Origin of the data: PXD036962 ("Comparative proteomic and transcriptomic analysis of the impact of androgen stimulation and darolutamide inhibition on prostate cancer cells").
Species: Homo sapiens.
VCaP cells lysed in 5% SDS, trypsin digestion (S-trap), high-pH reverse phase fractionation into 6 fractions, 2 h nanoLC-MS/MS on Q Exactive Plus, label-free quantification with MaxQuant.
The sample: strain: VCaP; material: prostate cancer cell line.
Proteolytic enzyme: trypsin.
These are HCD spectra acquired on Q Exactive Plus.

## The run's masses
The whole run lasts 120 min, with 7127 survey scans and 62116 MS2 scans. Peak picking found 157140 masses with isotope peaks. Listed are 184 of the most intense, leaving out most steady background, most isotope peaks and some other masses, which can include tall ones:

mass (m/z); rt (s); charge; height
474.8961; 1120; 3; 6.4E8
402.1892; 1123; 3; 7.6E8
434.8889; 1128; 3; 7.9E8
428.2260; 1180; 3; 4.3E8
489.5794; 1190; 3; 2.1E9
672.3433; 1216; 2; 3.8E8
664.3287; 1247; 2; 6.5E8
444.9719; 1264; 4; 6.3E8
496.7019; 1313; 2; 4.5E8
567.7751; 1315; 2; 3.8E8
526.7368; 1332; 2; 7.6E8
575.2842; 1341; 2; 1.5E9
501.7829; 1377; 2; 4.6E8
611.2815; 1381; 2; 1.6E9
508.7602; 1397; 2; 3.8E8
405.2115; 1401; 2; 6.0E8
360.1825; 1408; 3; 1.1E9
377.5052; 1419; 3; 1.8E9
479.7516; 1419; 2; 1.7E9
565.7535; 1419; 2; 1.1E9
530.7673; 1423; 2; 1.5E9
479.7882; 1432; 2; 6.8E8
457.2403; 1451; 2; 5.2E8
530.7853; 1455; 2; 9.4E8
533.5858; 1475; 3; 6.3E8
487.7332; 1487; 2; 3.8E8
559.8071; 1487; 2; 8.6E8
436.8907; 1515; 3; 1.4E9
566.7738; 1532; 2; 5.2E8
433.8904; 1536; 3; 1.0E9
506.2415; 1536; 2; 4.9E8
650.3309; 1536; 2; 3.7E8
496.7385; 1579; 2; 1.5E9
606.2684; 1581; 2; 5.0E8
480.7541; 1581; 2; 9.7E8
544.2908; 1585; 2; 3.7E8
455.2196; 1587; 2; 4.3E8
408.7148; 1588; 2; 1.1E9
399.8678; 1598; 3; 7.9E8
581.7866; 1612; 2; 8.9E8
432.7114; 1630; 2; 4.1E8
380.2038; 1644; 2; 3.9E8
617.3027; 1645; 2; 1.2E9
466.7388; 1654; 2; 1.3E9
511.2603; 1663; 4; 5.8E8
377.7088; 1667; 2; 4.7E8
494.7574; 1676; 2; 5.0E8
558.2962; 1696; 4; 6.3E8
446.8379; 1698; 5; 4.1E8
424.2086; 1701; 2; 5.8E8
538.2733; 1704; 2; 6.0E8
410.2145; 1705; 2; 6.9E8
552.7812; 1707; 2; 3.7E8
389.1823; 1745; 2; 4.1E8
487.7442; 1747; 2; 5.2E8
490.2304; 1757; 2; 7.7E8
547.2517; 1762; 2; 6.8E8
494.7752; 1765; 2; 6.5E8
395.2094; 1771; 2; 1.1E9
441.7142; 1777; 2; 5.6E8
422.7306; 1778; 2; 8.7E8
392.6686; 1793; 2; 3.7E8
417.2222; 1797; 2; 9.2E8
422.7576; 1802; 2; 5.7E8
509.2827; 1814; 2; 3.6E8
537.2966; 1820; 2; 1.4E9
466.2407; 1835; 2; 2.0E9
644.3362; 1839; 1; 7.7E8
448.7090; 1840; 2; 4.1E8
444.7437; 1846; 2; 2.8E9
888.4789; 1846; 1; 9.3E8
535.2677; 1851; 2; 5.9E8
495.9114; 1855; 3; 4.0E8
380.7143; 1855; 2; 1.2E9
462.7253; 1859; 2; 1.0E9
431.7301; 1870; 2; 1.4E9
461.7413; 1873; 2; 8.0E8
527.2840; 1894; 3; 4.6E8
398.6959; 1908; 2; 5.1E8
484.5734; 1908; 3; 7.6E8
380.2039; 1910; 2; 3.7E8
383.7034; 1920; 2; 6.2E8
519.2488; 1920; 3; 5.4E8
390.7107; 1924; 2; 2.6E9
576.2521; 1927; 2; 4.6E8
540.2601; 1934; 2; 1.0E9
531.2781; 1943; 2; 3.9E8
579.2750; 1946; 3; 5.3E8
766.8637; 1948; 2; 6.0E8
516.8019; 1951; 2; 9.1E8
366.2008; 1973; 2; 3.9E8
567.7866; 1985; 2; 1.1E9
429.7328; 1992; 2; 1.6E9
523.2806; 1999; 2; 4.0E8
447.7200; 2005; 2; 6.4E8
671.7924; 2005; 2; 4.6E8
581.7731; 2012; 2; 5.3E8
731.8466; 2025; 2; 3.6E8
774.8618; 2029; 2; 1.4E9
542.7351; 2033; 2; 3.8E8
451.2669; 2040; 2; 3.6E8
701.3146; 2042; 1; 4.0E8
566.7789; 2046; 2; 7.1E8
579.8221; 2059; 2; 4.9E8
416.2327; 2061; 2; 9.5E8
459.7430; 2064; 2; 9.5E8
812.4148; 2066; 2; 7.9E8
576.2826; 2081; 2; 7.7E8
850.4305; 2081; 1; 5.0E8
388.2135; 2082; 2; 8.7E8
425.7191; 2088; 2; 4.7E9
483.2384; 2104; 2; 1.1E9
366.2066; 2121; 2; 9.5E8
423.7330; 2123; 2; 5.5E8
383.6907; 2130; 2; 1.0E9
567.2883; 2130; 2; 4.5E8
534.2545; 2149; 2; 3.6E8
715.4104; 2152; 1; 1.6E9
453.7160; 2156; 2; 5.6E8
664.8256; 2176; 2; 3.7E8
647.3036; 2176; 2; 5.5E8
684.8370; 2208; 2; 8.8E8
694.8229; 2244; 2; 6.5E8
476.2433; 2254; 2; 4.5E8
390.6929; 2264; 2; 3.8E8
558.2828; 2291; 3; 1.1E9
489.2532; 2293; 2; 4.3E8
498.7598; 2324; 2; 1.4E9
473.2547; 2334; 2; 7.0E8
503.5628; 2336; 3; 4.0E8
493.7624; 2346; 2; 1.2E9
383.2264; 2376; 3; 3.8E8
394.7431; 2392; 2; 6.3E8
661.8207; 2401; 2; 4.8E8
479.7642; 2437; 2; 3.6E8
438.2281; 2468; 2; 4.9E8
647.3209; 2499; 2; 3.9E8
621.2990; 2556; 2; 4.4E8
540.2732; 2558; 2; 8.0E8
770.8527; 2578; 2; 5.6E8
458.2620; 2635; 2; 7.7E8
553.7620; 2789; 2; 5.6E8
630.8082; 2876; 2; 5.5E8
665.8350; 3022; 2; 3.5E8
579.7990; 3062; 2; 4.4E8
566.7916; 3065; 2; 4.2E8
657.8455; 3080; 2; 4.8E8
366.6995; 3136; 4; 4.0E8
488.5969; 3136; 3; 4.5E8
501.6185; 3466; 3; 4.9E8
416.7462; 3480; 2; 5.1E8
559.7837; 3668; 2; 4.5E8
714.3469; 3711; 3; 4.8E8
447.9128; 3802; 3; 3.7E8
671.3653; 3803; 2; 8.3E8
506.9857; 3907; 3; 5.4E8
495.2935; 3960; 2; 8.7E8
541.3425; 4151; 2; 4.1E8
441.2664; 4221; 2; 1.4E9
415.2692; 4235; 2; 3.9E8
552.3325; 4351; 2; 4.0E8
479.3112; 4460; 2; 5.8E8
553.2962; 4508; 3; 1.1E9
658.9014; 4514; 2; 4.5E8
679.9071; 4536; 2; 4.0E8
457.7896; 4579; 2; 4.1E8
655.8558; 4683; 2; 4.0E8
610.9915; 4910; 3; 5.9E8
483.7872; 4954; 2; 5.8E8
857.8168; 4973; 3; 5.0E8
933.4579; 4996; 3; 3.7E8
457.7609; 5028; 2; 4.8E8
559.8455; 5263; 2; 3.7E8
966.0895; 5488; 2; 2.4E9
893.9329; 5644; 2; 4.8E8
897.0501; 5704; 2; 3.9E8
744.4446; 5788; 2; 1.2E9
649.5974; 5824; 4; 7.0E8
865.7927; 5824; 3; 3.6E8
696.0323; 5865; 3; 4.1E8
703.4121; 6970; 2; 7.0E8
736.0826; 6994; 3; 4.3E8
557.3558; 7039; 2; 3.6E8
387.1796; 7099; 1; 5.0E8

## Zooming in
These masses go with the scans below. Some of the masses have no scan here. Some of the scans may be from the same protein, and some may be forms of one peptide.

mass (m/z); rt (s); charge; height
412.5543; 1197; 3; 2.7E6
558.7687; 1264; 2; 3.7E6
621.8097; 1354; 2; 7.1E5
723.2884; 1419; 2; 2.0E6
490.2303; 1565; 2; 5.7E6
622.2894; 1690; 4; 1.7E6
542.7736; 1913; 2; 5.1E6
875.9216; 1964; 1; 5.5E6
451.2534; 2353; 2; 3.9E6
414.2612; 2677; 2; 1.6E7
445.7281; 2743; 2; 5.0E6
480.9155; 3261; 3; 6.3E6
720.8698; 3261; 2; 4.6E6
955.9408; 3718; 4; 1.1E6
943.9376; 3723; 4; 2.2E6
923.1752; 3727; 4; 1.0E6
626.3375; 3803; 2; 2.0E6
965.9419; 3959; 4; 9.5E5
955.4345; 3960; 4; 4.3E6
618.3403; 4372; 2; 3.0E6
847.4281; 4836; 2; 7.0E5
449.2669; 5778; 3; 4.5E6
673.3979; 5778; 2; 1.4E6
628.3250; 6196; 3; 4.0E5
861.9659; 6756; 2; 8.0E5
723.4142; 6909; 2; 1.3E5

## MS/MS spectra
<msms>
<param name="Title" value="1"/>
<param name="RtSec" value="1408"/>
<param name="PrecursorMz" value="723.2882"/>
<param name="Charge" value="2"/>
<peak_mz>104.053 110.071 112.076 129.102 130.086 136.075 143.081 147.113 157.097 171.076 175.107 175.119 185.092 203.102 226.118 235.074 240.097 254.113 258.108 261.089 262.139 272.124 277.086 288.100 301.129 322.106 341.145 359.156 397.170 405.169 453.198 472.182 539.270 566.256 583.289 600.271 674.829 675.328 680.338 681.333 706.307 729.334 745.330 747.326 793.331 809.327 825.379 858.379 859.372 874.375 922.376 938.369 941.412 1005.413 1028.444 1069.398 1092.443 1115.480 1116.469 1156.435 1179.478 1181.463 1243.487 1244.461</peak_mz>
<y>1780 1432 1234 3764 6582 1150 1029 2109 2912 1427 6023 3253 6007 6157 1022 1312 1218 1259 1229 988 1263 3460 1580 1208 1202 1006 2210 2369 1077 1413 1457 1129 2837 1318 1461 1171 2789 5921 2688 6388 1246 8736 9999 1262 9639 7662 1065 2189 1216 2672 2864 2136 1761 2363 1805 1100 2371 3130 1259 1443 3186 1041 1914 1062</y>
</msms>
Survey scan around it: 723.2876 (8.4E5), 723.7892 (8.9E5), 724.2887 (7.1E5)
Rank 1: TTSSM[Oxidation]EPNEMM[Oxidation]R (0.50) or TTSSM[Oxidation]EPNEM[Oxidation]MR (0.45)
Peak identities (first sequence): 175.119 [y1], 453.198 [y3], 793.331 [y6], 397.170 [y6++], 922.376 [y7], 1069.398 [y8], 1156.435 [y9], 1243.487 [y10], 203.102 [b2], 729.334 [y6-CH4SO], 858.379 [y7-CH4SO], 1005.413 [y8-CH4SO], 1092.443 [y9-CH4SO], 1179.478 [y10-CH4SO], 185.092 [b2-H2O], 272.124 [b3-H2O], 359.156 [b4-H2O], 175.107 [a2], 262.139 [a3], 322.106 [internal-SSM[Oxidation]], 341.145 [internal-EPN], 472.182 [internal-PNEM], 104.053 [Imm-M]

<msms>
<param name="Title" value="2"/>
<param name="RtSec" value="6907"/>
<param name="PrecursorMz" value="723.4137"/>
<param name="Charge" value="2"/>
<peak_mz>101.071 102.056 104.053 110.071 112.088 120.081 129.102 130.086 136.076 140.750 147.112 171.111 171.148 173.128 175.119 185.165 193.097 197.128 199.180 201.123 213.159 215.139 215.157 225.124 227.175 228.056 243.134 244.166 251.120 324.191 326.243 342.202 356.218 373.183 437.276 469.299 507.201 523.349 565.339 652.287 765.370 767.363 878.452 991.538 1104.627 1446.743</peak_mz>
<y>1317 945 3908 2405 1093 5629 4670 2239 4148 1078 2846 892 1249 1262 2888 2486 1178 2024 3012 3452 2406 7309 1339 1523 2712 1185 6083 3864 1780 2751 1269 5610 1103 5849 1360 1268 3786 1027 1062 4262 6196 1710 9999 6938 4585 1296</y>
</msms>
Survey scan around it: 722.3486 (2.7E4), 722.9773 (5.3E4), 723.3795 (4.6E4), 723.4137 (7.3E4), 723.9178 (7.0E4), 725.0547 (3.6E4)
Rank 1: ELVLLLLQW[Dioxidation]MR (0.65) or ELVLLLLQWM[Dioxidation]R (0.25)
Peak identities (first sequence): 175.119 [y1], 652.287 [y4], 765.370 [y5], 878.452 [y6], 991.538 [y7], 1104.627 [y8], 243.134 [b2], 342.202 [b3], 507.201 [y3-NH3], 225.124 [b2-H2O], 324.191 [b3-H2O], 437.276 [b4-H2O], 102.056 [a1], 215.139 [a2], 185.165 [internal-LV-CO], 199.180 [internal-LL-CO], 213.159 [internal-LV], 227.175 [internal-LL], 326.243 [internal-LVL], 101.071 [Imm-Q], 104.053 [Imm-M], 112.088 [Imm-R-NH3]

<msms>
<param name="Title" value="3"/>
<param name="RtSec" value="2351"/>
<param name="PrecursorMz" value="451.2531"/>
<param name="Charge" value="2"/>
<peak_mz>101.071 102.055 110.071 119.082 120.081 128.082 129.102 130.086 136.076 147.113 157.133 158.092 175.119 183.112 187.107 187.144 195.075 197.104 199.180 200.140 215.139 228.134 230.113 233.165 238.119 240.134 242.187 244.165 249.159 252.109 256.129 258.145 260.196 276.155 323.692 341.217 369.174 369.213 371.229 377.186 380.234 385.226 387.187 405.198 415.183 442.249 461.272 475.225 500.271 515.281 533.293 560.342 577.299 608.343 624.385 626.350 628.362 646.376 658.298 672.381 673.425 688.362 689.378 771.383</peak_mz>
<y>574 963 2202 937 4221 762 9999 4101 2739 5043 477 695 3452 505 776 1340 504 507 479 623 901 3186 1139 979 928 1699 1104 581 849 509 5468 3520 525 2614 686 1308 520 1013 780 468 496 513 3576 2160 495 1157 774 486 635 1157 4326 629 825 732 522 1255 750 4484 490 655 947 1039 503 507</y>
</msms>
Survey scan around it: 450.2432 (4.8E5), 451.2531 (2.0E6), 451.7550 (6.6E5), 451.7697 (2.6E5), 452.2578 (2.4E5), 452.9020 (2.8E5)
Rank 1: [Formyl]-NLLKEEK (0.90)
Peak identities: 147.113 [y1], 276.155 [y2], 405.198 [y3], 533.293 [y4], 646.376 [y5], 323.692 [y5++], 380.234 [y6++], 256.129 [b2], 369.213 [b3], 249.159 [b4++], 626.350 [b5], 129.102 [y1-H2O], 130.086 [y1-NH3], 258.145 [y2-H2O], 387.187 [y3-H2O], 515.281 [y4-H2O], 628.362 [y5-H2O], 371.229 [y6-H2O++], 238.119 [b2-H2O], 608.343 [b5-H2O], 228.134 [a2], 341.217 [a3], 442.249 [prec-H2O++], 242.187 [internal-LK], 500.271 [internal-LKEE], 102.055 [Imm-E]

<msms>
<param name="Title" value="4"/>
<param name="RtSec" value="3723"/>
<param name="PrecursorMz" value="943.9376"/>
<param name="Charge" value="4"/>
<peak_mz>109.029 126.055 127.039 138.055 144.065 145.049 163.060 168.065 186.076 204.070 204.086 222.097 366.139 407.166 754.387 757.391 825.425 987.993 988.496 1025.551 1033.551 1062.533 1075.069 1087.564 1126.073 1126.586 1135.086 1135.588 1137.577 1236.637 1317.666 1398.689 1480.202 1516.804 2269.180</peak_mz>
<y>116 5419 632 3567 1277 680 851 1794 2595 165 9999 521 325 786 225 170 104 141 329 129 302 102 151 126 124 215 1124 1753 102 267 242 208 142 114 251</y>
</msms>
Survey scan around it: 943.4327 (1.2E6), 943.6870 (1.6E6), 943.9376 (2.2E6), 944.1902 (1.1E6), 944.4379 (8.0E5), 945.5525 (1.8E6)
Rank 1: not identified

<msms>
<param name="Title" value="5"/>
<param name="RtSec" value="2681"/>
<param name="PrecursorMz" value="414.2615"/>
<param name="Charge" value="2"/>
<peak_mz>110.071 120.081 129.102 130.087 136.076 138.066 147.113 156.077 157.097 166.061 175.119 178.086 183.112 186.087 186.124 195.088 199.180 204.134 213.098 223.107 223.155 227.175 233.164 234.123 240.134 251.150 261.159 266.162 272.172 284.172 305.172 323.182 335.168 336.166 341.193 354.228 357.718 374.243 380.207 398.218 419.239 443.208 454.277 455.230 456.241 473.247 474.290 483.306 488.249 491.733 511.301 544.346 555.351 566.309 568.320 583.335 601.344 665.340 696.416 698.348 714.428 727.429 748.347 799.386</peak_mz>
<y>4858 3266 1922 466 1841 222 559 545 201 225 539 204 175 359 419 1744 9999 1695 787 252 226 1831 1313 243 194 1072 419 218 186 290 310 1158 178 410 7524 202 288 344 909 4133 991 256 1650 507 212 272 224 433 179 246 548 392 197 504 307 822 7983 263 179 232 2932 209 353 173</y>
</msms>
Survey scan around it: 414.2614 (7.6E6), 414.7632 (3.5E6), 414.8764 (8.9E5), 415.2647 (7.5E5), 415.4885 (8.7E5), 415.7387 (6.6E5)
Rank 1: IIFLHGK (0.99)
Peak identities: 147.113 [y1], 204.134 [y2], 341.193 [y3], 454.277 [y4], 601.344 [y5], 714.428 [y6], 357.718 [y6++], 227.175 [b2], 374.243 [b3], 129.102 [y1-H2O], 130.087 [y1-NH3], 186.124 [y2-H2O], 323.182 [y3-H2O], 199.180 [a2], 195.088 [internal-HG], 223.155 [internal-LH-CO], 233.164 [internal-IF-CO], 251.150 [internal-LH], 261.159 [internal-IF], 398.218 [internal-FLH], 511.301 [internal-IFLH], 110.071 [Imm-H], 120.081 [Imm-F]

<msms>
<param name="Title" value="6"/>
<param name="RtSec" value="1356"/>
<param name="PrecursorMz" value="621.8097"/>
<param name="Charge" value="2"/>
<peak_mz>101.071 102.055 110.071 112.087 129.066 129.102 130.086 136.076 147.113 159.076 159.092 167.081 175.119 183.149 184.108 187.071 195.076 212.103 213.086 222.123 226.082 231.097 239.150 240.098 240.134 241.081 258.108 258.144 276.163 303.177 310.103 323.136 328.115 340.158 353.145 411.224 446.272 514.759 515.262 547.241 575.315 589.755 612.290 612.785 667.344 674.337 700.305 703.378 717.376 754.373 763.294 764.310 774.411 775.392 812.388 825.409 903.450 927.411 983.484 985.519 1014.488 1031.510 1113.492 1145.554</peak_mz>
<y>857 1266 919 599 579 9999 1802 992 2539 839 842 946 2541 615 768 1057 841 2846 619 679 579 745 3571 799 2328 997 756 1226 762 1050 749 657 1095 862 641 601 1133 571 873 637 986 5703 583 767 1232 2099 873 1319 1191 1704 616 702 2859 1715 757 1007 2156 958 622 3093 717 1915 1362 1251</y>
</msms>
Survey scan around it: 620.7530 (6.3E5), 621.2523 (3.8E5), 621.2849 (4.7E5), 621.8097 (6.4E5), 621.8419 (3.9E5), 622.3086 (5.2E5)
Rank 1: PNQEAQEAVTR (0.99)
Peak identities: 175.119 [y1], 276.163 [y2], 446.272 [y4], 575.315 [y5], 703.378 [y6], 774.411 [y7], 903.450 [y8], 1031.510 [y9], 1145.554 [y10], 212.103 [b2], 340.158 [b3], 1014.488 [y9-NH3], 195.076 [b2-NH3], 323.136 [b3-NH3], 184.108 [a2], 101.071 [Imm-Q], 102.055 [Imm-E], 112.087 [Imm-R-NH3]

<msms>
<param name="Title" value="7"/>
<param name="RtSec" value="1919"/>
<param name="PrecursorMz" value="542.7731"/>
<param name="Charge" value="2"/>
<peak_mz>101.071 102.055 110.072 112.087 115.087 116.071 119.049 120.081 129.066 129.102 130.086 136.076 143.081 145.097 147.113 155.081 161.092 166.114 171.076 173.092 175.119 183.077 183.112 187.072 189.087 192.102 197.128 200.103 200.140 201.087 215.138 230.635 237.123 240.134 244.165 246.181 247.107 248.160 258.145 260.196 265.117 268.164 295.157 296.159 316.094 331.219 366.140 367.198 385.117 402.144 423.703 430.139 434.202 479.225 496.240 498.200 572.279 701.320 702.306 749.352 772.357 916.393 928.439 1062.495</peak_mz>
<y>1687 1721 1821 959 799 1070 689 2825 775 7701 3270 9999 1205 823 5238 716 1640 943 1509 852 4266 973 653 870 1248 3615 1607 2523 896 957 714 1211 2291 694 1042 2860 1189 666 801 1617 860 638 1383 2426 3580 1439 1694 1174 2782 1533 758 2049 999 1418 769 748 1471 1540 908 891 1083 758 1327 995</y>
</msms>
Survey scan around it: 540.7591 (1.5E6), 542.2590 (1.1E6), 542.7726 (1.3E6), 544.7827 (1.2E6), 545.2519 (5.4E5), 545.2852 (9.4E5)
Rank 1: [Gln->pyro-Glu]-QLAAEEERR (0.99)
Peak identities: 175.119 [y1], 331.219 [y2], 295.157 [y4++], 296.159 [b3], 367.198 [b4], 496.240 [b5], 572.279 [y4-NH3], 701.320 [y5-NH3], 772.357 [y6-NH3], 197.128 [a2], 268.164 [a3], 101.071 [Imm-Q], 102.055 [Imm-E], 112.087 [Imm-R-NH3]

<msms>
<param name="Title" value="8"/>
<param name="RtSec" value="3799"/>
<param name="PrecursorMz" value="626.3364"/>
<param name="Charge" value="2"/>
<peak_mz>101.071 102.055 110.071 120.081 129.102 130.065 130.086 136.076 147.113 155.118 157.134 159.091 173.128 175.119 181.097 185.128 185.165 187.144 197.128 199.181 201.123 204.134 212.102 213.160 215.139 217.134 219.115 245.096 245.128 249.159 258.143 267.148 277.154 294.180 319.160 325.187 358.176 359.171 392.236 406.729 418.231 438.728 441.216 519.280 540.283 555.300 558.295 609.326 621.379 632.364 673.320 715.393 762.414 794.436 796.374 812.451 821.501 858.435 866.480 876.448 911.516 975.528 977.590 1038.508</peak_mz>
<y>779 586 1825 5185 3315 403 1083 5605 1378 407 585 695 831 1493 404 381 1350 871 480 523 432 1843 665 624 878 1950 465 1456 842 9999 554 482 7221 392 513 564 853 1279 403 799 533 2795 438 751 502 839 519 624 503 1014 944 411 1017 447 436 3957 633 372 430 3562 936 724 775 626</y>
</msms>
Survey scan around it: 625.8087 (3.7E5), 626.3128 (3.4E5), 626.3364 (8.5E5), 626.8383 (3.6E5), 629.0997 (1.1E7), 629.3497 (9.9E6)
Rank 1: YIVPM[Oxidation]LTVDGK (0.99)
Peak identities: 147.113 [y1], 204.134 [y2], 319.160 [y3], 418.231 [y4], 519.280 [y5], 632.364 [y6], 876.448 [y8], 438.728 [y8++], 975.528 [y9], 277.154 [b2], 129.102 [y1-H2O], 130.086 [y1-NH3], 812.451 [y8-CH4SO], 858.435 [y8-H2O], 406.729 [y8-CH4SO++], 911.516 [y9-CH4SO], 715.393 [b6-H2O], 249.159 [a2], 173.128 [internal-TV-CO], 185.165 [internal-IV-CO], 187.144 [internal-LT-CO], 197.128 [internal-VP], 201.123 [internal-TV], 213.160 [internal-IV], 215.139 [internal-LT], 245.096 [internal-PM[Oxidation]], 558.295 [internal-PM[Oxidation]LTV], 673.320 [internal-PM[Oxidation]LTVD], 136.076 [Imm-Y]

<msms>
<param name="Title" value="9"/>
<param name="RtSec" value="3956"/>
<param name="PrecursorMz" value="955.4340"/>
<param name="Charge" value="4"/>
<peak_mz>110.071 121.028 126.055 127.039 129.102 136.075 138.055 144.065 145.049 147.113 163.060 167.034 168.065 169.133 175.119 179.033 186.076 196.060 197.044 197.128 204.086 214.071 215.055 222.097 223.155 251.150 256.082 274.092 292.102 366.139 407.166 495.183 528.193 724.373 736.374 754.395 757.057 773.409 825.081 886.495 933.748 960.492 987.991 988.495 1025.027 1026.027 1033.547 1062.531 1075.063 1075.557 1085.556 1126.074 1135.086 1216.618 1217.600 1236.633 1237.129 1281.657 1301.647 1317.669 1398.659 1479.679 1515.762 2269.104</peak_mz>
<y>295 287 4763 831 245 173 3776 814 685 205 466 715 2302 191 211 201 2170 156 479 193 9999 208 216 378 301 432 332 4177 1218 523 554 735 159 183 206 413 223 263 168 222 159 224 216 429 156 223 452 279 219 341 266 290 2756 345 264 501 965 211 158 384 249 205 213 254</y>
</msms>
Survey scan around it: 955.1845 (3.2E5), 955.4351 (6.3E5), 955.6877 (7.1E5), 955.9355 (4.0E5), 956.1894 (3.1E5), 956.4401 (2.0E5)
Rank 1: VPVSHSFPHPLYN[Glycan:HexNAc4Hex4NeuAc1]MSLLK selected as M+1 (0.90)
Peak identities: 147.113 [y1], 197.128 [b2], 754.395 [b7], 988.495 [b9], 1085.556 [b10], 960.492 [b17++], 129.102 [y1-H2O], 736.374 [b7-H2O], 169.133 [a2], 138.055 [ox HexNAc fragment], 144.065 [ox HexNAc fragment], 168.065 [ox HexNAc-2H2O], 186.076 [ox HexNAc-H2O], 204.086 [ox HexNAc], 274.092 [ox NeuAc-H2O], 292.102 [ox NeuAc], 366.139 [ox HexHexNAc], 528.193 [ox Hex2HexNAc], 757.057 [Y1+++], 1033.547 [Y0++], 1135.086 [Y1++], 1236.633 [Y2++], 1317.669 [Y3++], 1398.659 [Y4++], 110.071 [Imm-H], 136.075 [Imm-Y], 1237.129 [Y2++ 13C]

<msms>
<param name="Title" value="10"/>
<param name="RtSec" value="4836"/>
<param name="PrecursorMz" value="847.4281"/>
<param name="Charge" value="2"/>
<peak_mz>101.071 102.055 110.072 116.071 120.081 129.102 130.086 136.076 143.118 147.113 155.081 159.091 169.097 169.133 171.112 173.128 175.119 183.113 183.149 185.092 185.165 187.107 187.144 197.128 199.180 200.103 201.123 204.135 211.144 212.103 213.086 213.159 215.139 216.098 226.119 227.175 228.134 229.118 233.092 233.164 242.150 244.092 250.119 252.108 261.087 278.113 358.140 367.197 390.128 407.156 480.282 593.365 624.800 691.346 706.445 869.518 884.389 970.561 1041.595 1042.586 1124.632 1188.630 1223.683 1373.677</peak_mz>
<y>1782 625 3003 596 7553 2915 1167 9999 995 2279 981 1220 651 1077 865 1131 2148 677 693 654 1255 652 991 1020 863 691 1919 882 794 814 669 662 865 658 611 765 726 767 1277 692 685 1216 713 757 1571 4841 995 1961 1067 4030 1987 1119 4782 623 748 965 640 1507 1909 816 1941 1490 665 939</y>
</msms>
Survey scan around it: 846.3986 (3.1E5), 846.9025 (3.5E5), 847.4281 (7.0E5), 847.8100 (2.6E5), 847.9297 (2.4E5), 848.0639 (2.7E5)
Rank 1: YNEVM[Oxidation]ATYLLLGYK (0.99)
Peak identities: 147.113 [y1], 367.197 [y3], 480.282 [y4], 593.365 [y5], 706.445 [y6], 869.518 [y7], 970.561 [y8], 1041.595 [y9], 1188.630 [y10], 278.113 [b2], 407.156 [b3], 129.102 [y1-H2O], 130.086 [y1-NH3], 1124.632 [y10-CH4SO], 261.087 [b2-NH3], 390.128 [b3-NH3], 250.119 [a2], 102.055 [Imm-E], 136.076 [Imm-Y]

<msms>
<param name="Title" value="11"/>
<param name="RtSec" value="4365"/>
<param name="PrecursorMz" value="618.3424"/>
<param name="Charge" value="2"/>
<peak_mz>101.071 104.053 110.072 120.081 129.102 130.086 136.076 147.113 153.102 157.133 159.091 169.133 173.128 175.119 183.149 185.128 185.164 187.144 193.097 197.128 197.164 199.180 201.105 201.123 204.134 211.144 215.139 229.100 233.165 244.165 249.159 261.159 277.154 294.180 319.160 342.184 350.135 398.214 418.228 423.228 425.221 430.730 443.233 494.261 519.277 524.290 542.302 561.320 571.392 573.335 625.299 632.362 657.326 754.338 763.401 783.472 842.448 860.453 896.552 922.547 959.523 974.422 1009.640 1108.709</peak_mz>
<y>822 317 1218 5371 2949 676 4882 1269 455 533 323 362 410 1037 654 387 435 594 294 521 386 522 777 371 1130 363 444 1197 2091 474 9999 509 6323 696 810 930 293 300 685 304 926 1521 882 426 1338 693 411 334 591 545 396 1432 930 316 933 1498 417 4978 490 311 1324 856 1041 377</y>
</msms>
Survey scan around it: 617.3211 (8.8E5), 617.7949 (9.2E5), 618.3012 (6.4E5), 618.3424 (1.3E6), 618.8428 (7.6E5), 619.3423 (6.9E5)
Compared with scan 8, this peptide measures about 15.99 Da lighter. Shared peaks include that scan's b2, y1, y2, y3, y4, y5 and y6. Moved by the same mass, divided by the ion's charge: scan 8's y8 to 860.453, y8++ to 430.730, y9 to 959.523.
Rank 1: YIVPMLTVDGK (0.99)
Peak identities: 147.113 [y1], 204.134 [y2], 319.160 [y3], 418.228 [y4], 519.277 [y5], 632.362 [y6], 763.401 [y7], 860.453 [y8], 430.730 [y8++], 959.523 [y9], 277.154 [b2], 129.102 [y1-H2O], 130.086 [y1-NH3], 842.448 [y8-H2O], 249.159 [a2], 169.133 [internal-VP-CO], 173.128 [internal-TV-CO], 187.144 [internal-LT-CO], 197.128 [internal-VP], 201.105 [internal-PM-CO], 201.123 [internal-TV], 215.139 [internal-LT], 229.100 [internal-PM], 342.184 [internal-PML], 443.233 [internal-PMLT], 542.302 [internal-PMLTV], 657.326 [internal-PMLTVD], 104.053 [Imm-M], 136.076 [Imm-Y]

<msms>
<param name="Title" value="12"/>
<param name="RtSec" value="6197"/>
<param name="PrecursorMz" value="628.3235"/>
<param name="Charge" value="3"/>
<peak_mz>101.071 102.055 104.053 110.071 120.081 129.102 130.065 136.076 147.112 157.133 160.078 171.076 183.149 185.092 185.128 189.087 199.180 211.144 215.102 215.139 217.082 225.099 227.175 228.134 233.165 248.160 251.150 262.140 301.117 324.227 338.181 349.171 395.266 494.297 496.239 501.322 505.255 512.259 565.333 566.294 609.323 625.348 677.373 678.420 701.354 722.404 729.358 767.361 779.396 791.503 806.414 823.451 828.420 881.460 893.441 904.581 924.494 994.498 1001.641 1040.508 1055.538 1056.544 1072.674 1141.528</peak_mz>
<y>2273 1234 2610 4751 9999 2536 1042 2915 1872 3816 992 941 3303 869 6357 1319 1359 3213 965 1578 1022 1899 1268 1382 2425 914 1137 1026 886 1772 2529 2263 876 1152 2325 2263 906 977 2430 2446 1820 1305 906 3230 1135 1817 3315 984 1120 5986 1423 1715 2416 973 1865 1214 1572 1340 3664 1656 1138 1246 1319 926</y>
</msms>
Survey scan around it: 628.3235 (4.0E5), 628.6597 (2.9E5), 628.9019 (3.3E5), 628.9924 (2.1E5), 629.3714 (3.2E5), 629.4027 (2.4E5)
Rank 1: SHLLDYVMTTLLFSDK (0.99)
Peak identities: 147.112 [y1], 262.140 [y2], 349.171 [y3], 496.239 [y4], 609.323 [y5], 722.404 [y6], 823.451 [y7], 924.494 [y8], 1055.538 [y9], 225.099 [b2], 338.181 [b3], 566.294 [b5], 729.358 [b6], 828.420 [b7], 129.102 [y1-H2O], 806.414 [y7-NH3], 104.053 [Imm-M], 110.071 [Imm-H], 120.081 [Imm-F], 136.076 [Imm-Y], 1056.544 [y9 13C]

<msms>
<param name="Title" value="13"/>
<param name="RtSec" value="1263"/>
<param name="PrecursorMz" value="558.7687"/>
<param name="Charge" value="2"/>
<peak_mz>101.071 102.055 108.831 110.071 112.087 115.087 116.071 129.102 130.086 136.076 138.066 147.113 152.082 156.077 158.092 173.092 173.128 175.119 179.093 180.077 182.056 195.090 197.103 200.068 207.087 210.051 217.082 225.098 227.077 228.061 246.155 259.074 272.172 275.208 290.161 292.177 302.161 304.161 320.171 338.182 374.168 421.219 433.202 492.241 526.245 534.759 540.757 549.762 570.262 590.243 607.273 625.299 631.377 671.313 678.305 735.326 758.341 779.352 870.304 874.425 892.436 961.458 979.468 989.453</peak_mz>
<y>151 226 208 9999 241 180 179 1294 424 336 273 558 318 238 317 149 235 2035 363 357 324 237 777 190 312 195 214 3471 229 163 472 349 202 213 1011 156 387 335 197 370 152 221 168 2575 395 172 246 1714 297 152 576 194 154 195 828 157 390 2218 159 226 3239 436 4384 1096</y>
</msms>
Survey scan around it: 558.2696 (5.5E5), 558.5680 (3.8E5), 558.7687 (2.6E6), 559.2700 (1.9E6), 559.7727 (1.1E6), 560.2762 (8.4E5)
Rank 1: HSLTADTSER (0.99)
Peak identities: 175.119 [y1], 304.161 [y2], 492.241 [y4], 607.273 [y5], 678.305 [y6], 779.352 [y7], 892.436 [y8], 979.468 [y9], 225.098 [b2], 338.182 [b3], 625.299 [b6], 158.092 [y1-NH3], 374.168 [y3-NH3], 590.243 [y5-NH3], 874.425 [y8-H2O], 961.458 [y9-H2O], 207.087 [b2-H2O], 320.171 [b3-H2O], 421.219 [b4-H2O], 197.103 [a2], 549.762 [prec-H2O++], 173.092 [internal-TA], 217.082 [internal-DT], 102.055 [Imm-E], 110.071 [Imm-H], 112.087 [Imm-R-NH3]

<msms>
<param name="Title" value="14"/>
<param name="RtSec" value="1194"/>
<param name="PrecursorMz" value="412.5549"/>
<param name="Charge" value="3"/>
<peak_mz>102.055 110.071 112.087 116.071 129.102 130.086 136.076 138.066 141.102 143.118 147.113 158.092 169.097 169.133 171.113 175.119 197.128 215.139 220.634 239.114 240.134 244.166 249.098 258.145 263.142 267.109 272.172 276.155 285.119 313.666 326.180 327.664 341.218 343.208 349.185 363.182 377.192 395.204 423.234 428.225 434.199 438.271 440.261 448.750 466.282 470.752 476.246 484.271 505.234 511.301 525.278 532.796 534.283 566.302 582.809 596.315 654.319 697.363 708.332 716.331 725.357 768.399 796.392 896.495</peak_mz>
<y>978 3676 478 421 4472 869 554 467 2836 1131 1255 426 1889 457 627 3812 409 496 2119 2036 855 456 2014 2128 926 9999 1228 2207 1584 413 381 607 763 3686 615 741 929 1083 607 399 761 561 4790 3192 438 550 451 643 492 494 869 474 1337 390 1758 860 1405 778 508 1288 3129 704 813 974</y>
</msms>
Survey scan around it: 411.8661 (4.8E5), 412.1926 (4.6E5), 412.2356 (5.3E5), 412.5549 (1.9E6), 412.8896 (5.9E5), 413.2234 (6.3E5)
Rank 1: APVRGDEAPPAR (0.99)
Peak identities: 175.119 [y1], 343.208 [y3], 440.261 [y4], 220.634 [y4++], 511.301 [y5], 534.283 [y10++], 582.809 [y11++], 169.097 [b2], 596.315 [b6], 725.357 [b7], 363.182 [b7++], 796.392 [b8], 158.092 [y1-NH3], 326.180 [y3-NH3], 423.234 [y4-NH3], 525.278 [y10-H2O++], 708.332 [b7-NH3], 141.102 [a2], 697.363 [a7], 768.399 [a8], 428.225 [internal-VRGD], 654.319 [internal-PVRGDE], 102.055 [Imm-E], 112.087 [Imm-R-NH3]

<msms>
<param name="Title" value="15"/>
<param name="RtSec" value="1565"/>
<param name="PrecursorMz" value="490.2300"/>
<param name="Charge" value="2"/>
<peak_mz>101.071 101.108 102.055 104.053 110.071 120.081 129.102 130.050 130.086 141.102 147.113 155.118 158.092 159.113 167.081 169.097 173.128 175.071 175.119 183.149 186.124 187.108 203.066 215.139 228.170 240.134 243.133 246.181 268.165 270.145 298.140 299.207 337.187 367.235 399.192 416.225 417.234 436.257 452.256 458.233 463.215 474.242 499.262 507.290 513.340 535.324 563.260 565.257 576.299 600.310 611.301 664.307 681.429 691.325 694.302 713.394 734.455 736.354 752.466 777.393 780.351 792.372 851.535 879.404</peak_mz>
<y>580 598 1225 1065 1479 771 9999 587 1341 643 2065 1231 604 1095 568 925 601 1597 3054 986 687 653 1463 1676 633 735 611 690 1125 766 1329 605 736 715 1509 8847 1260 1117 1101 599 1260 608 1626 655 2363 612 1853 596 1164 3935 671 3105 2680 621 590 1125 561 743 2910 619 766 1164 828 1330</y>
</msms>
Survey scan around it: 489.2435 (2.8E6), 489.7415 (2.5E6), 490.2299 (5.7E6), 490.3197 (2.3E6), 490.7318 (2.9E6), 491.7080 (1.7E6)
Rank 1: DSLTM[Oxidation]PGSR (0.99)
Peak identities: 175.119 [y1], 416.225 [y4], 563.260 [y5], 664.307 [y6], 777.393 [y7], 203.066 [b2], 158.092 [y1-NH3], 499.262 [y5-CH4SO], 600.310 [y6-CH4SO], 713.394 [y7-CH4SO], 298.140 [b3-H2O], 175.071 [a2], 458.233 [prec-CH4SO++], 104.053 [Imm-M]
Further peaks fit a co-eluting peptide: KVAPAPAVVK, 2+, precursor 490.32. Ions: 147.113 [y1], 228.170 [b2], 246.181 [y2], 299.207 [b3], 513.340 [y5], 681.429 [y7], 734.455 [b8], 752.466 [y8], 851.535 [y9]

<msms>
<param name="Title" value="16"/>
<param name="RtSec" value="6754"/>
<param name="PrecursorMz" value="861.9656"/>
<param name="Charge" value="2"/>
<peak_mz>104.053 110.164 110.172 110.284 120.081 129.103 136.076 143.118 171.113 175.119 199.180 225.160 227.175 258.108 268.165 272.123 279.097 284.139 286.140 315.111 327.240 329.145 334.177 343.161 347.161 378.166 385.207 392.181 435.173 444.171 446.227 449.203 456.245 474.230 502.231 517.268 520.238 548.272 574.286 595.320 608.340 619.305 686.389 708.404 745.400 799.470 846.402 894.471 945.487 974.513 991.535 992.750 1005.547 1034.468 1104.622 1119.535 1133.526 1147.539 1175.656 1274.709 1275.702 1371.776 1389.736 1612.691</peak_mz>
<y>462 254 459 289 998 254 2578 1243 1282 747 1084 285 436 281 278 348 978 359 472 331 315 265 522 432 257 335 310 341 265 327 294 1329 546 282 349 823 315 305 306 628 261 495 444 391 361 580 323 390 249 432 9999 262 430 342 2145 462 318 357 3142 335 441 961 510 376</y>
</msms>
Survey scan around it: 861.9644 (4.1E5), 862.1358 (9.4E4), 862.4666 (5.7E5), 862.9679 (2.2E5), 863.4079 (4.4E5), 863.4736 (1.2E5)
Rank 1: GLYDVALPWLSSVFR (0.99)
Peak identities: 175.119 [y1], 595.320 [y5], 708.404 [y6], 991.535 [y8], 1104.622 [y9], 1175.656 [y10], 1389.736 [y12], 171.113 [b2], 334.177 [b3], 449.203 [b4], 548.272 [b5], 619.305 [b6], 974.513 [y8-NH3], 143.118 [a2], 279.097 [internal-YD], 284.139 [internal-PW], 286.140 [internal-DVA], 378.166 [internal-YDV], 392.181 [internal-LYD], 120.081 [Imm-F], 136.076 [Imm-Y]

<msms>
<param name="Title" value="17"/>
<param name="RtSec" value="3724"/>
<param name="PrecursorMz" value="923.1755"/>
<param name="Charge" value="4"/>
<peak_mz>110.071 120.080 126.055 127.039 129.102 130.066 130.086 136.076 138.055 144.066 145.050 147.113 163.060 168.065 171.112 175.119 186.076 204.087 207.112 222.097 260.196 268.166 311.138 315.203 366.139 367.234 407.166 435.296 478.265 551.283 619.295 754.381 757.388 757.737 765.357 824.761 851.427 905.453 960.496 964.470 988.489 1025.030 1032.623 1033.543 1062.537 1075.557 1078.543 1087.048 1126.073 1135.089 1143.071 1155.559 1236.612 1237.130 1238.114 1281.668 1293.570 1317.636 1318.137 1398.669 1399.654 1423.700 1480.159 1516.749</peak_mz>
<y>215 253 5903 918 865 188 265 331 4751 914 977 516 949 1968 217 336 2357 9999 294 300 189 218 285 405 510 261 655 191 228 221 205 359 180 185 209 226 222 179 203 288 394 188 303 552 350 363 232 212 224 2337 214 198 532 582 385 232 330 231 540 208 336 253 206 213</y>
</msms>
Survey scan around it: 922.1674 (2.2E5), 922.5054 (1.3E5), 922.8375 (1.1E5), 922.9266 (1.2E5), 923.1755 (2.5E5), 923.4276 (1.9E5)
Rank 1: VPVSHSFPHPLYN[Glycan:HexNAc4Hex5]MSLLK selected as M+1 (0.90)
Peak identities: 147.113 [y1], 260.196 [y2], 754.381 [b7], 851.427 [b8], 988.489 [b9], 960.496 [b17++], 129.102 [y1-H2O], 130.086 [y1-NH3], 138.055 [ox HexNAc fragment], 144.066 [ox HexNAc fragment], 168.065 [ox HexNAc-2H2O], 186.076 [ox HexNAc-H2O], 204.087 [ox HexNAc], 366.139 [ox HexHexNAc], 824.761 [Y2+++], 1033.543 [Y0++], 1135.089 [Y1++], 1236.612 [Y2++], 1317.636 [Y3++], 1398.669 [Y4++], 110.071 [Imm-H], 120.080 [Imm-F], 136.076 [Imm-Y], 1318.137 [Y3++ 13C]

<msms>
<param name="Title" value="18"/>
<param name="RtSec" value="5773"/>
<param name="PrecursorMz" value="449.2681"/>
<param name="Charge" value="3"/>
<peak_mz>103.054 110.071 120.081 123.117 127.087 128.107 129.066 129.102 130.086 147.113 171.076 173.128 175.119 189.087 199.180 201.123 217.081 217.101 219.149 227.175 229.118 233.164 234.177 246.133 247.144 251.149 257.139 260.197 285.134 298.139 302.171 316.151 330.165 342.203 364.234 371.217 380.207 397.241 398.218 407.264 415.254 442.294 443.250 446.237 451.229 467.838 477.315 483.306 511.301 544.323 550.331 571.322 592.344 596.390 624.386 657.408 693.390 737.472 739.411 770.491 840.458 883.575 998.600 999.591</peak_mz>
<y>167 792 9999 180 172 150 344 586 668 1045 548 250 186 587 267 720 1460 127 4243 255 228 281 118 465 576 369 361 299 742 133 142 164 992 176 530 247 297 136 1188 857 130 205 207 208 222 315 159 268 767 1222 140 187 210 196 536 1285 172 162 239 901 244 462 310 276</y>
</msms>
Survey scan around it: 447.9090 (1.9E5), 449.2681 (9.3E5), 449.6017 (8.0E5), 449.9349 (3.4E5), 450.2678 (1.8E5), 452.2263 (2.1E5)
Rank 1: FVTDLLLHFIK (0.99)
Peak identities: 147.113 [y1], 260.197 [y2], 407.264 [y3], 544.323 [y4], 657.408 [y5], 770.491 [y6], 883.575 [y7], 442.294 [y7++], 998.600 [y8], 550.331 [y9++], 247.144 [b2], 129.102 [y1-H2O], 130.086 [y1-NH3], 219.149 [a2], 173.128 [internal-VT-CO], 189.087 [internal-TD-CO], 199.180 [internal-LL-CO], 201.123 [internal-VT], 217.081 [internal-TD], 227.175 [internal-LL], 229.118 [internal-DL], 251.149 [internal-LH], 257.139 [internal-HF-CO], 285.134 [internal-HF], 298.139 [internal-VTD-H2O], 316.151 [internal-VTD], 330.165 [internal-TDL], 342.203 [internal-DLL], 364.234 [internal-LLH], 398.218 [internal-LHF], 443.250 [internal-TDLL], 477.315 [internal-LLLH], 511.301 [internal-LLHF], 110.071 [Imm-H], 120.081 [Imm-F]

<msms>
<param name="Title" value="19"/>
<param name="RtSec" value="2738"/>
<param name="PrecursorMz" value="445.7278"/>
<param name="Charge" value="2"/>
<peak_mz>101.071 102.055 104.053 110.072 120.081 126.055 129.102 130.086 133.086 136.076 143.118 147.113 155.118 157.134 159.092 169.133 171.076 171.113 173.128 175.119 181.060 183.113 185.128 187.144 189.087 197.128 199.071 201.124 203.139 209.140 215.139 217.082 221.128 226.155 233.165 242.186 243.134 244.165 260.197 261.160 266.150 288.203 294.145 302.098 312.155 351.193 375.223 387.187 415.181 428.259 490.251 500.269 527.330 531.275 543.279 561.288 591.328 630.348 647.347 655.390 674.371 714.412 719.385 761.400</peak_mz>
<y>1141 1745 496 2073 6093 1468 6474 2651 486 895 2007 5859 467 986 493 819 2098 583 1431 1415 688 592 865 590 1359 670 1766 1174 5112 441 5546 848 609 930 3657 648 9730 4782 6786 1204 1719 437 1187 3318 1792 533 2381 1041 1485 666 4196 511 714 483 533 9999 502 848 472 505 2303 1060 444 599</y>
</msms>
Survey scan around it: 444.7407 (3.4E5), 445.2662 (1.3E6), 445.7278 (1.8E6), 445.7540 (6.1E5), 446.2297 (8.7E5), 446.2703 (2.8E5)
Rank 1: ESLADDLK (0.99)
Peak identities: 147.113 [y1], 260.197 [y2], 375.223 [y3], 490.251 [y4], 561.288 [y5], 674.371 [y6], 761.400 [y7], 217.082 [b2], 129.102 [y1-H2O], 130.086 [y1-NH3], 242.186 [y2-H2O], 543.279 [y5-H2O], 199.071 [b2-H2O], 312.155 [b3-H2O], 102.055 [a1], 189.087 [a2], 302.098 [internal-ADD], 387.187 [internal-SLAD], 415.181 [internal-LADD]

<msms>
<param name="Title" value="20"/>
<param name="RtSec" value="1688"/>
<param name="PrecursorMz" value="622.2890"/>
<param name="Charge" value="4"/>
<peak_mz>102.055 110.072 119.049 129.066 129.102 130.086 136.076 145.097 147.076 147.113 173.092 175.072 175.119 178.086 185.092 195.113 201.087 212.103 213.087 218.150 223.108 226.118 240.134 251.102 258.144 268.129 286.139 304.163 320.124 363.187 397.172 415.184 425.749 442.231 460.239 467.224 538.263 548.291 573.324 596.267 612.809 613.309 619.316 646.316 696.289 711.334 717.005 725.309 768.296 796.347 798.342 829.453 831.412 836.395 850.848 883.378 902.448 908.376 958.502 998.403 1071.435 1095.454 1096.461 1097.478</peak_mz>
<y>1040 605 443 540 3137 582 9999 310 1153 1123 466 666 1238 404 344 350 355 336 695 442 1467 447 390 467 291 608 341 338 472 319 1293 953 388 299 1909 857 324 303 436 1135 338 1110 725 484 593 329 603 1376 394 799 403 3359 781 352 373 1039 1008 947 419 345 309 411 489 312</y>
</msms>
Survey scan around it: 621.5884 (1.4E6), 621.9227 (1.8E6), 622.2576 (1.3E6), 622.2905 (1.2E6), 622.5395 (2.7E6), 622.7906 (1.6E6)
Rank 1: SSYPDHKEGEDPNKAEELPSEK (0.90)
Peak identities: 147.113 [y1], 363.187 [y3], 460.239 [y4], 573.324 [y5], 831.412 [y7], 902.448 [y8], 836.395 [y15++], 646.316 [y17+++], 717.005 [y19+++], 175.072 [b2], 129.102 [y1-H2O], 130.086 [y1-NH3], 258.144 [y2-H2O], 173.092 [y3-H2O++], 442.231 [y4-H2O], 612.809 [y11-NH3++], 320.124 [b3-H2O], 798.342 [b7-NH3], 1097.478 [b20-NH3++], 147.076 [a2], 185.092 [internal-PS], 201.087 [internal-AE], 212.103 [internal-PN], 213.087 [internal-PD], 102.055 [Imm-E], 110.072 [Imm-H], 136.076 [Imm-Y]
Further peaks fit a co-eluting peptide: YSNKDC[Carbamidomethyl]PDSAEEYER, 3+, precursor 621.59. Ions: 175.119 [y1], 251.102 [b2], 304.163 [y2], 467.224 [y3], 596.267 [y4], 725.309 [y5], 768.296 [b6], 796.347 [y6], 883.378 [y7], 998.403 [y8], 1095.454 [y9]

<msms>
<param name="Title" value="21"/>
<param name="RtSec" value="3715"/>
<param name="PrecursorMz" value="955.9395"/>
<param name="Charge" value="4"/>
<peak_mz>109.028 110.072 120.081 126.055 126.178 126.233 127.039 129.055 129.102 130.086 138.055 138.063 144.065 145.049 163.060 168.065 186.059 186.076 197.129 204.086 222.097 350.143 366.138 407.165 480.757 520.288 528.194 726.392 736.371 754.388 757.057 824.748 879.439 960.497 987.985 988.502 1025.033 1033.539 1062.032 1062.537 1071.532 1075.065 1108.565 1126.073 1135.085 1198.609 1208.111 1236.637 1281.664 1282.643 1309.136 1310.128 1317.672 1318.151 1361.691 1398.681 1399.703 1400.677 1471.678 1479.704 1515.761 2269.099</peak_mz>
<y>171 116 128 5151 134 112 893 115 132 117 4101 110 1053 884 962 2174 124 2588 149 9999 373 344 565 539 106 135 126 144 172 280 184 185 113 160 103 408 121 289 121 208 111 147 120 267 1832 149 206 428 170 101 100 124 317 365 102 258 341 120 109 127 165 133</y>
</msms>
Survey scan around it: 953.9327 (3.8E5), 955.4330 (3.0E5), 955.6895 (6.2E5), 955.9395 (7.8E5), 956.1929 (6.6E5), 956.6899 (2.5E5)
Rank 1: VPVSHSFPHPLYNMSLLK carrying about 1753 Da of N-glycan of unsettled composition, taking the precursor as the M+2 isotope peak (0.90)
Peak identities: 197.129 [b2], 520.288 [b5], 754.388 [b7], 988.502 [b9], 1361.691 [b12], 960.497 [b17++], 129.102 [y1-H2O], 130.086 [y1-NH3], 726.392 [a7], 138.055 [ox HexNAc fragment], 144.065 [ox HexNAc fragment], 168.065 [ox HexNAc-2H2O], 186.076 [ox HexNAc-H2O], 204.086 [ox HexNAc], 366.138 [ox HexHexNAc], 528.194 [ox Hex2HexNAc], 757.057 [Y1+++], 824.748 [Y2+++], 1135.085 [Y1++], 1208.111 [Y1+Fuc++], 1236.637 [Y2++], 1398.681 [Y4++], 1479.704 [Y5++], 110.072 [Imm-H], 120.081 [Imm-F]

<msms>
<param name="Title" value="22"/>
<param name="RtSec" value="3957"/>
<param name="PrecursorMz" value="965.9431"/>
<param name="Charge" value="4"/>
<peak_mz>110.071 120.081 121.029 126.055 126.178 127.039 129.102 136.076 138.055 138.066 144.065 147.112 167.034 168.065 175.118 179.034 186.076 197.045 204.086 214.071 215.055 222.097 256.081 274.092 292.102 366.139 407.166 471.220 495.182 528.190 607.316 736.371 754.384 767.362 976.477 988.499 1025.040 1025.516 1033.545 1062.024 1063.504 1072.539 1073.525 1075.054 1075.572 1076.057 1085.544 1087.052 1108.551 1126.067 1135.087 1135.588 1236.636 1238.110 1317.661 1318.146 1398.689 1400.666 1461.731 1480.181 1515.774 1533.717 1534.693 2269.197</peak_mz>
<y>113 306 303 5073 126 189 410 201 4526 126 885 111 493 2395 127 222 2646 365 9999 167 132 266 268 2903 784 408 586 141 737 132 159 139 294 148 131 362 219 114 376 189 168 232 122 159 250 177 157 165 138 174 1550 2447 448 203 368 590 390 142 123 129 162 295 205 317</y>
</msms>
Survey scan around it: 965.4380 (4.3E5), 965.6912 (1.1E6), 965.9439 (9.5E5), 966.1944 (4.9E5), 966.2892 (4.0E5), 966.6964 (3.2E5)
Rank 1: VPVSHSFPHPLYN[Glycan:HexNAc5Hex3NeuAc1]MSLLK selected as M+2 (0.90)
Peak identities: 147.112 [y1], 607.316 [b6], 754.384 [b7], 988.499 [b9], 1085.544 [b10], 129.102 [y1-H2O], 736.371 [b7-H2O], 138.055 [ox HexNAc fragment], 144.065 [ox HexNAc fragment], 168.065 [ox HexNAc-2H2O], 186.076 [ox HexNAc-H2O], 204.086 [ox HexNAc], 274.092 [ox NeuAc-H2O], 292.102 [ox NeuAc], 366.139 [ox HexHexNAc], 528.190 [ox Hex2HexNAc], 1033.545 [Y0++], 1135.087 [Y1++], 110.071 [Imm-H], 120.081 [Imm-F], 136.076 [Imm-Y], 1135.588 [Y1++ 13C]

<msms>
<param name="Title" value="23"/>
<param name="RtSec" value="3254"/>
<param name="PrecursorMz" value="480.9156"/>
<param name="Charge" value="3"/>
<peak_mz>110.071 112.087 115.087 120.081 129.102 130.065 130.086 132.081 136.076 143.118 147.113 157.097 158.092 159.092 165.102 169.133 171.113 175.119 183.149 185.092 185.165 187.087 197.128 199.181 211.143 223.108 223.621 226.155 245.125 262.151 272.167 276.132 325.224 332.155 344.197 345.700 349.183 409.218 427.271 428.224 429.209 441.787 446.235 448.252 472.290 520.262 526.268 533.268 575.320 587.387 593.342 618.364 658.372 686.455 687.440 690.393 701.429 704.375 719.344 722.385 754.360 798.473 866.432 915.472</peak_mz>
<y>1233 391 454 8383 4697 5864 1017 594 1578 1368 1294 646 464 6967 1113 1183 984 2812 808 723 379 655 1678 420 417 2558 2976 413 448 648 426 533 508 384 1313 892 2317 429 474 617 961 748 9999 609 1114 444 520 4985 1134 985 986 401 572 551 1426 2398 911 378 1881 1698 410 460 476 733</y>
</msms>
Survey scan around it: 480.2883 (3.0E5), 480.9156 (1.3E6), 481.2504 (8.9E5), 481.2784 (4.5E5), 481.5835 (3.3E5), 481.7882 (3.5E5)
Rank 1: SYKPVFWSPSSR (0.99)
Peak identities: 175.119 [y1], 262.151 [y2], 349.183 [y3], 446.235 [y4], 223.621 [y4++], 533.268 [y5], 719.344 [y6], 575.320 [b5], 722.385 [b6], 158.092 [y1-NH3], 245.125 [y2-NH3], 332.155 [y3-NH3], 428.224 [y4-H2O], 429.209 [y4-NH3], 704.375 [b6-H2O], 223.108 [a2], 157.097 [internal-SP-CO], 169.133 [internal-PV-CO], 185.092 [internal-SP], 197.128 [internal-PV], 226.155 [internal-KP], 325.224 [internal-KPV], 344.197 [internal-PVF], 472.290 [internal-KPVF], 112.087 [Imm-R-NH3], 120.081 [Imm-F], 136.076 [Imm-Y], 159.092 [Imm-W]

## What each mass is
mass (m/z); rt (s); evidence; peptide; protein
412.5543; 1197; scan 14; APVRGDEAPPAR; SH3TC1
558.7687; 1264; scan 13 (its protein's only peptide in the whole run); HSLTADTSER; SLC9A2 (rests on one peptide)
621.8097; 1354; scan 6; PNQEAQEAVTR; PLEC
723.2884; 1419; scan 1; TTSSM[Oxidation]EPNEMM[Oxidation]R (site uncertain); MARK2
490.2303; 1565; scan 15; DSLTM[Oxidation]PGSR; MARK2
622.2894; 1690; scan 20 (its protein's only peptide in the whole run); SSYPDHKEGEDPNKAEELPSEK; ZNF622 (rests on one peptide)
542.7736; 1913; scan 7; [Gln->pyro-Glu]-QLAAEEERR; PLEC
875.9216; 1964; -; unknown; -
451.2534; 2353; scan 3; [Formyl]-NLLKEEK; IARS2 (or a close relative)
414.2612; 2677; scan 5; IIFLHGK; DCPS
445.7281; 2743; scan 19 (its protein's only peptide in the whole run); ESLADDLK; WDSUB1 (rests on one peptide)
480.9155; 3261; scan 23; SYKPVFWSPSSR; IARS2
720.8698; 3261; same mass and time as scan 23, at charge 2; SYKPVFWSPSSR; IARS2
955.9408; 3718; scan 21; VPVSHSFPHPLYNMSLLK plus an N-glycan near 1753 Da; its composition is open, taking the precursor as the M+2 isotope peak; KLK2
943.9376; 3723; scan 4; unknown; -
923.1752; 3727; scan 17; VPVSHSFPHPLYN[Glycan:HexNAc4Hex5]MSLLK selected as M+1; KLK2
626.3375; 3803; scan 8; YIVPM[Oxidation]LTVDGK; AKR1A1
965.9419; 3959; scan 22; VPVSHSFPHPLYN[Glycan:HexNAc5Hex3NeuAc1]MSLLK selected as M+2; KLK2
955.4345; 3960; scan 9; VPVSHSFPHPLYN[Glycan:HexNAc4Hex4NeuAc1]MSLLK selected as M+1; KLK2
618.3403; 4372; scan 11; YIVPMLTVDGK; AKR1A1
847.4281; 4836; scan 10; YNEVM[Oxidation]ATYLLLGYK; MARK2
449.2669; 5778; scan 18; FVTDLLLHFIK; PHIP
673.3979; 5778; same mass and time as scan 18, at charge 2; FVTDLLLHFIK; PHIP
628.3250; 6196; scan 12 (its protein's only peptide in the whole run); SHLLDYVMTTLLFSDK; TRIP13 (rests on one peptide)
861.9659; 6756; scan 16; GLYDVALPWLSSVFR; SH3TC1
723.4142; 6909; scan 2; ELVLLLLQW[Dioxidation]MR (site uncertain); PLEC

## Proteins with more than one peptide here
- Scans 1, 10 and 15: 3 peptides of Serine/threonine-protein kinase MARK2 (MARK2, Q7KZI7). These scans cover residues 351-364, 504-512 and 701-712 of its 788 residues.
- Scans 2, 6 and 7: 3 peptides of Plectin (PLEC, Q15149). These scans cover residues 423-433, 998-1008 and 2111-2119 of its 4684 residues.
- Scans 3 and 23: 2 peptides of Isoleucine--tRNA ligase, mitochondrial (IARS2, Q9NSE4). These scans cover residues 239-250 and 452-458 of its 1012 residues. 1 of the peptides could also come from a close relative.
- Scans 14 and 16: 2 peptides of SH3 domain and tetratricopeptide repeat-containing protein 1 (SH3TC1, Q8TE82). These scans cover residues 53-64 and 517-531 of its 1336 residues.